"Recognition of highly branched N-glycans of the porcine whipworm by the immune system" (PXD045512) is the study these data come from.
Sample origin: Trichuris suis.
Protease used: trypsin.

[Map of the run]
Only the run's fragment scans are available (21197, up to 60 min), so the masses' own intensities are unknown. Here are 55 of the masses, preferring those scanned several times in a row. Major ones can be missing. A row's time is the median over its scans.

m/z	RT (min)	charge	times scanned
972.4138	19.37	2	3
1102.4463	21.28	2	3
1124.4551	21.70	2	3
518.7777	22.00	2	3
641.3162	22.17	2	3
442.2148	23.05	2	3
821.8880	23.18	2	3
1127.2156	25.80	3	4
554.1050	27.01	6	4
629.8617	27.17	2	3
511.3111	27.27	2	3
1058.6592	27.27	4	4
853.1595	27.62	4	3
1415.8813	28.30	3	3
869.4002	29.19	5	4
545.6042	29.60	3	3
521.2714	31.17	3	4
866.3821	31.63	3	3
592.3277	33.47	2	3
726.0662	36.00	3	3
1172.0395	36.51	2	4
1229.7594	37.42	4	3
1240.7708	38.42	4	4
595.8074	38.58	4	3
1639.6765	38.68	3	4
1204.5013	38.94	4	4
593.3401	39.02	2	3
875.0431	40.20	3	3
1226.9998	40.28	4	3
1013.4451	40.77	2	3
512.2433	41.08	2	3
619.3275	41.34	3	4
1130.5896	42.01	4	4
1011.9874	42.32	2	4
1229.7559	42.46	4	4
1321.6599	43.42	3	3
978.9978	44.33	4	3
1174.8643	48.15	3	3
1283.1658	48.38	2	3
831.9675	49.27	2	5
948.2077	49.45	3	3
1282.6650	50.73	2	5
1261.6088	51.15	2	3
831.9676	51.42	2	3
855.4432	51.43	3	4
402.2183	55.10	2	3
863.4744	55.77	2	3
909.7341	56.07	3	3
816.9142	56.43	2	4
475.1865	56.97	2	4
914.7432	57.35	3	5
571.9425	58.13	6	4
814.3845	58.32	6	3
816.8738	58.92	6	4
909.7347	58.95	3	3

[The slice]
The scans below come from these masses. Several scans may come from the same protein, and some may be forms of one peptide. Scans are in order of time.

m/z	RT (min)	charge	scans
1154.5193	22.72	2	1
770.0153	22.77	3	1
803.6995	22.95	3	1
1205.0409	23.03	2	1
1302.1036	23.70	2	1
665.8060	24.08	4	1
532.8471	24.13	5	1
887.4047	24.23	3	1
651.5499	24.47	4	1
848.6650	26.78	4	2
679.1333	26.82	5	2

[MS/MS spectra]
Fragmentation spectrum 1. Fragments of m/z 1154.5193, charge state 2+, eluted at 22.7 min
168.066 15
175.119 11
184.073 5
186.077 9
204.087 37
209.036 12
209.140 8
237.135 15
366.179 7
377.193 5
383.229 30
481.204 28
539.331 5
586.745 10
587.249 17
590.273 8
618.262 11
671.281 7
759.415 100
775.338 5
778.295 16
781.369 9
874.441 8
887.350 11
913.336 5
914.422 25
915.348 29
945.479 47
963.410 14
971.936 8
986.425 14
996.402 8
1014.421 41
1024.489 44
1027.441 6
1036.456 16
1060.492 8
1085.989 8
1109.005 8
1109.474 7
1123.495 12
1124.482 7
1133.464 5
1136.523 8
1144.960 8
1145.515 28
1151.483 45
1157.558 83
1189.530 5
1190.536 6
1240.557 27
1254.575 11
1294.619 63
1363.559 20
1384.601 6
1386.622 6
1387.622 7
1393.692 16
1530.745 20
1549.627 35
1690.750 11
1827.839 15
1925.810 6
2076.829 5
First choice: HVEDHC(cam)HVHPDADGYRPPVA
Match probability: 99%
Other contenders: none close
Protein: Uncharacterized protein (M514_10152, A0A085N0C9)
Interpreted peaks:
mz,ion
209.140,a2
237.135,b2
366.179,b3
377.193,GYR internal
383.229,y4
481.204,b4
539.331,y5
618.262,b5
759.415,y7
778.295,b6
874.441,y8
914.422,y16++
915.348,b7
945.479,y9
963.410,b16++
971.936,y17++
986.425,a8
996.402,b8-H2O
1014.421,b8
1027.441,y18-H2O++
1036.456,y18++
1085.989,y19++
1133.464,b9-H2O
1145.515,precursor-H2O++
1151.483,b9
1157.558,y11
1294.619,y12
1363.559,b11
1393.692,y13
1530.745,y14
1549.627,b13
1827.839,y16
1925.810,b16

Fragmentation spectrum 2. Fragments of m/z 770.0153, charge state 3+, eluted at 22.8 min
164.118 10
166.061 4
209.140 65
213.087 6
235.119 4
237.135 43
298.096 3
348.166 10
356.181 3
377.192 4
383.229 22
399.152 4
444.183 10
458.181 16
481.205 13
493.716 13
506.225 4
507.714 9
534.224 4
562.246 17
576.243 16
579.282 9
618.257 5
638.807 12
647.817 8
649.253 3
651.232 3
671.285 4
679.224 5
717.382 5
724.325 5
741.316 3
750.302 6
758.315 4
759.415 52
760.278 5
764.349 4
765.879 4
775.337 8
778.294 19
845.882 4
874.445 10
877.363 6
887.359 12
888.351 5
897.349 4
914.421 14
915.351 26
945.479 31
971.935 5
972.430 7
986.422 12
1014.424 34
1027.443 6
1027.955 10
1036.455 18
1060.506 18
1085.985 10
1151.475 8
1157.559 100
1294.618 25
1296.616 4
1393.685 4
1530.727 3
Same neutral mass as scan 1, in a different charge state and at about the same time. Recurring here: that scan's y9, y11, y12, y13, y16++, y17++, y18++ and y19++.
First choice: HVEDHC(cam)HVHPDADGYRPPVA
Match probability: 99%
Other contenders: none close
Protein: Uncharacterized protein (M514_10152, A0A085N0C9)
Interpreted peaks:
mz,ion
209.140,a2
213.087,PD internal
235.119,HP internal
237.135,b2
298.096,HC(cam) internal
348.166,b3-H2O
377.192,GYR internal
383.229,y4
399.152,PDAD internal
458.181,b7++
481.205,b4
507.714,b8++
534.224,HC(cam)HV internal
576.243,b9++
579.282,y11++
618.257,b5
638.807,y12-H2O++
647.817,y12++
724.325,y19+++
750.302,a6
759.415,y7
760.278,b6-H2O
765.879,y14++
778.294,b6
874.445,y8
887.359,a7
897.349,b7-H2O
914.421,y16++
915.351,b7
945.479,y9
971.935,y17++
972.430,y17++ iso1
986.422,a8
1014.424,b8
1027.443,y18-H2O++
1036.455,y18++
1060.506,y10
1085.985,y19++
1151.475,b9
1157.559,y11
1294.618,y12
1393.685,y13

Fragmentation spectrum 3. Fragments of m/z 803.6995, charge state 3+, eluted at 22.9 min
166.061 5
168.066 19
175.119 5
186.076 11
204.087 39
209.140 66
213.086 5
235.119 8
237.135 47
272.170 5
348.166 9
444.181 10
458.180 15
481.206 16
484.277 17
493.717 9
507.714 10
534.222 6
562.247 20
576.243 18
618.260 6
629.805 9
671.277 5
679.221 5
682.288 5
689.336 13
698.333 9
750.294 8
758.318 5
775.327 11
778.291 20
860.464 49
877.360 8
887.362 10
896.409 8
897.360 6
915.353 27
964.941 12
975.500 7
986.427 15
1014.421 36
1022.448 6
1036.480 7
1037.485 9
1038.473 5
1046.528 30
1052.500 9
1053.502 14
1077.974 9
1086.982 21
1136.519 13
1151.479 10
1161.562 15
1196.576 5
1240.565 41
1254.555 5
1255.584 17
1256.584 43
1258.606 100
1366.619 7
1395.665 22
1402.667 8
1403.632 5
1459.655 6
Relative to scan 2, the neutral mass is about 101.05 Da heavier. Shared peaks include scan 2's b5, b6, b7, b7++, b8, b8++, b9 and b9++. Moved by the same mass: scan 2's y4 to 484.277 (y5 here), y7 to 860.464 (y8 here), y8 to 975.500 (y9 here), y9 to 1046.528 (y10 here), y10 to 1161.562 (y11 here).
First choice: HVEDHC(cam)HVHPDADGYRPPVAT
Match probability: 99%
Other contenders: none close
Protein: Uncharacterized protein (M514_10152, A0A085N0C9)
Interpreted peaks:
mz,ion
209.140,a2
213.086,PD internal
235.119,HP internal
237.135,b2
348.166,b3-H2O
458.180,b7++
481.206,b4
484.277,y5
507.714,b8++
534.222,HC(cam)HV internal
576.243,b9++
618.260,b5
629.805,y12++
682.288,b11++
689.336,y13-H2O++
698.333,y13++
750.294,a6
775.327,b13++
778.291,b6
860.464,y8
887.362,a7
896.409,y16++
915.353,b7
964.941,y17++
975.500,y9
986.427,a8
1014.421,b8
1022.448,y18++
1046.528,y10
1077.974,y19-H2O++
1086.982,y19++
1136.519,y20++
1151.479,b9
1161.562,y11
1258.606,y12
1395.665,y13

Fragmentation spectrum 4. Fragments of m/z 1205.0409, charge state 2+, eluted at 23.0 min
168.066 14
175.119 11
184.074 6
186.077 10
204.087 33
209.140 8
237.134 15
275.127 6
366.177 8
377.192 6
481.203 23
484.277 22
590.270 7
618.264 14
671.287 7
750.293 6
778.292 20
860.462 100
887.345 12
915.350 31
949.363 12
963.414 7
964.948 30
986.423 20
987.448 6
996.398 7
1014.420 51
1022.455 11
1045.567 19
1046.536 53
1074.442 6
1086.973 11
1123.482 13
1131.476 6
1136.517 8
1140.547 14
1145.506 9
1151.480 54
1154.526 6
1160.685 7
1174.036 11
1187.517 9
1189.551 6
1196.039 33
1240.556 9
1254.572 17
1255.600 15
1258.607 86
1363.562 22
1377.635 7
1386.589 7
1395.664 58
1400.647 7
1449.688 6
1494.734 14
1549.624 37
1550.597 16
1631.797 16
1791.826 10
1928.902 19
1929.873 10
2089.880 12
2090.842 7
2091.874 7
The same neutral mass as scan 3, at another charge and at about the same time. The peaks in common include that scan's y8, y10, y12, y13, y17++, y18++, y19++ and y20++.
First choice: HVEDHC(cam)HVHPDADGYRPPVAT
Match probability: 99%
Other contenders: none close
Protein: Uncharacterized protein (M514_10152, A0A085N0C9)
Interpreted peaks:
mz,ion
209.140,a2
237.134,b2
366.177,b3
377.192,GYR internal
481.203,b4
484.277,y5
590.270,a5
618.264,b5
778.292,b6
860.462,y8
915.350,b7
963.414,b16++
964.948,y17++
986.423,a8
1014.420,b8
1022.455,y18++
1046.536,y10
1086.973,y19++
1123.482,a9
1136.517,y20++
1145.506,b20++
1151.480,b9
1196.039,precursor-H2O++
1258.607,y12
1363.562,b11
1395.664,y13
1494.734,y14
1549.624,b13
1631.797,y15
1791.826,y16

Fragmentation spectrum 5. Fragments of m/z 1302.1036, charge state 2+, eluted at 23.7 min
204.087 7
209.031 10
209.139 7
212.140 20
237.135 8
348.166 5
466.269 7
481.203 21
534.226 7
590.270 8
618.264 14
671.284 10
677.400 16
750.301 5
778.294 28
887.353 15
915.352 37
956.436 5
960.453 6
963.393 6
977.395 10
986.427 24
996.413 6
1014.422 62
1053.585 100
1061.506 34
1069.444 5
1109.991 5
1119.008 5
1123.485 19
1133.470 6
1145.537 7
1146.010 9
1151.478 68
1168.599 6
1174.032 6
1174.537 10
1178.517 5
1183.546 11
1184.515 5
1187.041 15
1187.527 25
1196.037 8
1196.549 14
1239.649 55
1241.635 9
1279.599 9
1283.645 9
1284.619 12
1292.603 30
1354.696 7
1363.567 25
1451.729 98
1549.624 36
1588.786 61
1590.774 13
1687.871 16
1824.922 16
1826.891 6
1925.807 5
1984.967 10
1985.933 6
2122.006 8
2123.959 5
Relative to scan 3, this peptide measures about 194.12 Da heavier. Recurring here: that scan's b2, b4, b5, b6, b7, b8 and b9.
First choice: HVEDHC(cam)HVHPDADGYRPPVATPP
Match probability: 99%
Other contenders: none close
Protein: Uncharacterized protein (M514_10152, A0A085N0C9)
Interpreted peaks:
mz,ion
209.139,a2
237.135,b2
348.166,b3-H2O
466.269,y5-H2O
481.203,b4
534.226,HC(cam)HV internal
590.270,a5
618.264,b5
750.301,a6
778.294,b6
887.353,a7
915.352,b7
986.427,a8
996.413,b8-H2O
1014.422,b8
1109.991,b19++
1123.485,a9
1133.470,b9-H2O
1151.478,b9
1187.041,b21-H2O++
1187.527,b21-NH3++
1196.037,b21++
1196.549,b21++ iso1
1363.567,b11
1549.624,b13
1925.807,b16
1985.933,y18

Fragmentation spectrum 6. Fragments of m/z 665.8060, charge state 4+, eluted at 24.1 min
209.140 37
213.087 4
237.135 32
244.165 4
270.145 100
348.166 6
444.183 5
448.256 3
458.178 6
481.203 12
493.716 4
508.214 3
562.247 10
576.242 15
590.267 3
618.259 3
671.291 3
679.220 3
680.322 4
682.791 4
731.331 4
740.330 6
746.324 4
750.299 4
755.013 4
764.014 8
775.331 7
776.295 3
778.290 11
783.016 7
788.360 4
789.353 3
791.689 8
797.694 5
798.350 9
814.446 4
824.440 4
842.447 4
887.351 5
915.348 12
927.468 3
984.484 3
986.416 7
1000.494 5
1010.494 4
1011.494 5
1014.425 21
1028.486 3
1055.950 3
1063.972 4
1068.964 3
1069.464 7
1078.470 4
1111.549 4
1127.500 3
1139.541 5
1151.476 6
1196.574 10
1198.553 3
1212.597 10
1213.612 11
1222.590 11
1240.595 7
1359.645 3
Compared with scan 5, the neutral mass is about 57.00 Da heavier. Recurring here: that scan's b2, b4, b5, b6, b7, b8 and b9.
First choice: HVEDHC(cam)HVHPDADGYRPPVATPPG
Match probability: 90%
Other contenders: none close
Protein: Uncharacterized protein (M514_10152, A0A085N0C9)
Interpreted peaks:
mz,ion
209.140,a2
213.087,PD internal
237.135,b2
270.145,y3
348.166,b3-H2O
458.178,b7++
481.203,b4
576.242,b9++
590.267,a5
618.259,b5
740.330,b19+++
750.299,a6
764.014,b20+++
778.290,b6
797.694,b21+++
887.351,a7
915.348,b7
1014.425,b8
1151.476,b9

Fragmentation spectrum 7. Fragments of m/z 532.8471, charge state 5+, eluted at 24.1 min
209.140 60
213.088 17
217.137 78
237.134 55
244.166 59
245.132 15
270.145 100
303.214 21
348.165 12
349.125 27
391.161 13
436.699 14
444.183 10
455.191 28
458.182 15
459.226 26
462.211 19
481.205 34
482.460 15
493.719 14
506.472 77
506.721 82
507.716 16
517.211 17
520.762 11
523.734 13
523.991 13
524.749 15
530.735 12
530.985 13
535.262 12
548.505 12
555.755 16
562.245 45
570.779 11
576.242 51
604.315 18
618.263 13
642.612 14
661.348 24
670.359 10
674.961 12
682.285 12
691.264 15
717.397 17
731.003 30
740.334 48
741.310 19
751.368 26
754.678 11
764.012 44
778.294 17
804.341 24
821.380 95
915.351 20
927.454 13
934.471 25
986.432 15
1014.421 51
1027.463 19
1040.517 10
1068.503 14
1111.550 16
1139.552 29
The same neutral mass as scan 6, at another charge and at about the same time. Recurring here: scan 6's b6, b7, b7++, b8, b9++, b19+++, b20+++ and y3.
First choice: HVEDHC(cam)HVHPDADGYRPPVATPPG
Match probability: 99%
Other contenders: none close
Protein: Uncharacterized protein (M514_10152, A0A085N0C9)
Interpreted peaks:
mz,ion
209.140,a2
237.134,b2
270.145,y3
348.165,b3-H2O
455.191,b11+++
458.182,b7++
481.205,b4
507.716,b8++
517.211,b13+++
576.242,b9++
618.263,b5
642.612,b16+++
674.961,b17+++
682.285,b11++
717.397,y8-H2O
740.334,b19+++
764.012,b20+++
778.294,b6
915.351,b7
986.432,a8
1014.421,b8

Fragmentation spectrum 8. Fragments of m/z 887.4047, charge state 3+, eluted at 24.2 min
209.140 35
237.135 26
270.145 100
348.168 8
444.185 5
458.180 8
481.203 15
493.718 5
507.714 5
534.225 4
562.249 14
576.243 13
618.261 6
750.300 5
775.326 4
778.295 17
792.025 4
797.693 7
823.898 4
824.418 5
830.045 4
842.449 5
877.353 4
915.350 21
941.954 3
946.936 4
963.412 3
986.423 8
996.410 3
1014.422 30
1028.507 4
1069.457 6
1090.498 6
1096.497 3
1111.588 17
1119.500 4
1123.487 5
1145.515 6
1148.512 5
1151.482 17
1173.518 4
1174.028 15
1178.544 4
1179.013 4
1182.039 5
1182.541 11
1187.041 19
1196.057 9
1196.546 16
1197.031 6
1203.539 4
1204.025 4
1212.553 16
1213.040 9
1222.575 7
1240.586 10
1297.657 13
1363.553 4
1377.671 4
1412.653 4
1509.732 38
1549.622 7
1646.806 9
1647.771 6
The same neutral mass as scan 6, at another charge and at about the same time. The peaks in common include scan 6's b5, b6, b7, b7++, b8, b9, b9++ and y3.
First choice: HVEDHC(cam)HVHPDADGYRPPVATPPG
Match probability: 99%
Other contenders: none close
Protein: Uncharacterized protein (M514_10152, A0A085N0C9)
Interpreted peaks:
mz,ion
209.140,a2
237.135,b2
270.145,y3
348.168,b3-H2O
458.180,b7++
481.203,b4
507.714,b8++
534.225,HC(cam)HV internal
576.243,b9++
618.261,b5
750.300,a6
778.295,b6
823.898,y16++
915.350,b7
941.954,y18++
963.412,b16++
986.423,a8
996.410,b8-H2O
1014.422,b8
1090.498,y20++
1111.588,y11
1123.487,a9
1145.515,b20++
1151.482,b9
1187.041,b21-H2O++
1203.539,y22-H2O++
1204.025,y22-NH3++
1212.553,y22++
1297.657,y13
1363.553,b11
1509.732,y15
1549.622,b13
1646.806,y16

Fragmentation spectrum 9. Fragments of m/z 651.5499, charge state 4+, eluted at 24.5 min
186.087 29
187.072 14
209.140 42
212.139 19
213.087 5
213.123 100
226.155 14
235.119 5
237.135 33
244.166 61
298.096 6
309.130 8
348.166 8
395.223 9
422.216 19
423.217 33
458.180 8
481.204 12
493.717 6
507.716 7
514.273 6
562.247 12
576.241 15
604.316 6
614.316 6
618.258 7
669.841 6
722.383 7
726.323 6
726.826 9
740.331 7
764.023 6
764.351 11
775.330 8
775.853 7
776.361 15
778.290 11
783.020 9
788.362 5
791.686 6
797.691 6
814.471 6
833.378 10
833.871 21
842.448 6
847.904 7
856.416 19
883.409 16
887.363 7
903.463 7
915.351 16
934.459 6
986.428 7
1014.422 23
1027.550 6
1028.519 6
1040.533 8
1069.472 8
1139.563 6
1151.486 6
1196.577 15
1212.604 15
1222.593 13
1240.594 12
The same neutral mass as scan 5, in a different charge state. The peaks in common include scan 5's b2, b4, b5, b6, b7, b8 and b9.
First choice: HVEDHC(cam)HVHPDADGYRPPVATPP
Match probability: 99%
Other contenders: none close
Protein: Uncharacterized protein (M514_10152, A0A085N0C9)
Interpreted peaks:
mz,ion
209.140,a2
213.123,y2
237.135,b2
348.166,b3-H2O
458.180,b7++
481.204,b4
507.716,b8++
576.241,b9++
618.258,b5
740.331,b19+++
764.023,b20+++
764.351,b20+++ iso1
775.330,b13++
778.290,b6
797.691,b21+++
887.363,a7
915.351,b7
986.428,a8
1014.422,b8
1151.486,b9

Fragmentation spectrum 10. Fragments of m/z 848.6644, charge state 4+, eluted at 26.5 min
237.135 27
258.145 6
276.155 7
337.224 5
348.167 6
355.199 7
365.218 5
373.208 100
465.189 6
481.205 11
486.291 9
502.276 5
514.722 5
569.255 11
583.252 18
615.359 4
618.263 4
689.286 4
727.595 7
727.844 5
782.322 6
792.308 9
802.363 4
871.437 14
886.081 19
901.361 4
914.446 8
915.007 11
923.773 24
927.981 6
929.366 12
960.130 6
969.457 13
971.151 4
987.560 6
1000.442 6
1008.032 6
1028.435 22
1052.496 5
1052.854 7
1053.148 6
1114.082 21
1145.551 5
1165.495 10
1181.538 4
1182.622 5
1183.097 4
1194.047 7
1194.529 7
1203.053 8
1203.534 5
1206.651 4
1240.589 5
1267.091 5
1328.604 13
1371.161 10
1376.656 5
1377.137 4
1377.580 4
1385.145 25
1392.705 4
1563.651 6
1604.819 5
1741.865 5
Relative to scan 7, this peptide measures about 731.43 Da heavier. The peaks in common include that scan's b2, b4 and b5.
First choice: HVEDHC(pam)HVHPDADGYRPPVATPPGIHIPEK
Match probability: 90%
Other contenders: none close
Protein: Uncharacterized protein (M514_10152, A0A085N0C9)
Interpreted peaks:
mz,ion
237.135,b2
258.145,y2-H2O
276.155,y2
348.167,b3-H2O
355.199,y3-H2O
365.218,PPVA internal
373.208,y3
465.189,b7++
481.205,b4
486.291,y4
502.276,PPGIH internal
514.722,b8++
583.252,b9++
615.359,PPGIHI internal
618.263,b5
689.286,b11++
782.322,b13++
792.308,b6
802.363,b21+++
886.081,b24+++
915.007,y17++
923.773,b25+++
929.366,b7
969.457,b26+++
971.151,y26+++
987.560,y9
1000.442,a8
1008.032,y19++
1028.435,b8
1052.496,y28+++
1114.082,y21++
1165.495,b9
1182.622,y22++
1194.047,b21-H2O++
1194.529,b21-NH3++
1203.053,b21++
1328.604,b24++
1376.656,b25-NH3++
1377.580,b11
1385.145,b25++
1563.651,b13

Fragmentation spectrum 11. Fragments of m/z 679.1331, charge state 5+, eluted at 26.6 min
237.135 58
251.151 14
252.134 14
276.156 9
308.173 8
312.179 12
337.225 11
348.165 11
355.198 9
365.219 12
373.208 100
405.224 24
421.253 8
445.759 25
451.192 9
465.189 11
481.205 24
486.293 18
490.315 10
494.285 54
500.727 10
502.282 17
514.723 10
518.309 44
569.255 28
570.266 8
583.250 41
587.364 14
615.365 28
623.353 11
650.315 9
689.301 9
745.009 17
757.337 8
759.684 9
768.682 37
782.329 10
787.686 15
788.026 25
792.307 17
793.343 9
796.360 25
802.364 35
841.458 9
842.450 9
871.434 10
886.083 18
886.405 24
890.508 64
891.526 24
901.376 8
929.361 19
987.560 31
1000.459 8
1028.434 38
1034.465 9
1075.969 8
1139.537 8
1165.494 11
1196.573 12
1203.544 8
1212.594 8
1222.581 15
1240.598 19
The same neutral mass as scan 10, at another charge and at about the same time. The peaks in common include that scan's b11++, b13++, b21+++, b24+++, y2, y3, y4 and y9.
First choice: HVEDHC(pam)HVHPDADGYRPPVATPPGIHIPEK
Match probability: 70%
Other contenders: none close
Protein: Uncharacterized protein (M514_10152, A0A085N0C9), if the peptide is right
Interpreted peaks:
mz,ion
237.135,b2
251.151,IH internal
252.134,PPG internal
276.156,y2
308.173,GIH internal
312.179,y5++
348.165,b3-H2O
355.198,y3-H2O
365.219,PPVA internal
373.208,y3
405.224,PGIH internal
445.759,y8++
465.189,b7++
481.205,b4
486.293,y4
494.285,y9++
514.723,b8++
518.309,PGIHI internal
583.250,b9++
615.365,PPGIHI internal
623.353,y5
689.301,b11++
745.009,b19+++
768.682,b20+++
782.329,b13++
792.307,b6
802.364,b21+++
886.083,b24+++
890.508,y8
901.376,a7
929.361,b7
987.560,y9
1028.434,b8
1165.494,b9

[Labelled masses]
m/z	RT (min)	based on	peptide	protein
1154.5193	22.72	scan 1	HVEDHC(cam)HVHPDADGYRPPVA	Uncharacterized protein (A0A085N0C9)
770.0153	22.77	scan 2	HVEDHC(cam)HVHPDADGYRPPVA	Uncharacterized protein (A0A085N0C9)
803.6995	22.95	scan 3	HVEDHC(cam)HVHPDADGYRPPVAT	Uncharacterized protein (A0A085N0C9)
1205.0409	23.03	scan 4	HVEDHC(cam)HVHPDADGYRPPVAT	Uncharacterized protein (A0A085N0C9)
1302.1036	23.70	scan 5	HVEDHC(cam)HVHPDADGYRPPVATPP	Uncharacterized protein (A0A085N0C9)
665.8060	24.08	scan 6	HVEDHC(cam)HVHPDADGYRPPVATPPG	Uncharacterized protein (A0A085N0C9)
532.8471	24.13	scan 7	HVEDHC(cam)HVHPDADGYRPPVATPPG	Uncharacterized protein (A0A085N0C9)
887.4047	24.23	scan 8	HVEDHC(cam)HVHPDADGYRPPVATPPG	Uncharacterized protein (A0A085N0C9)
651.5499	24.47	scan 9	HVEDHC(cam)HVHPDADGYRPPVATPP	Uncharacterized protein (A0A085N0C9)
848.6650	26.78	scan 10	HVEDHC(pam)HVHPDADGYRPPVATPPGIHIPEK	Uncharacterized protein (A0A085N0C9)
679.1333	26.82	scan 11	HVEDHC(pam)HVHPDADGYRPPVATPPGIHIPEK (uncertain)	Uncharacterized protein (A0A085N0C9), if the peptide is right

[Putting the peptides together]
- Scans 1, 2, 3, 4, 5, 6, 7, 8, 9 and 10: 5 peptides of Uncharacterized protein (M514_10152, A0A085N0C9). These scans cover residues 216-245 of its 408 residues. Scan 11 may belong here too.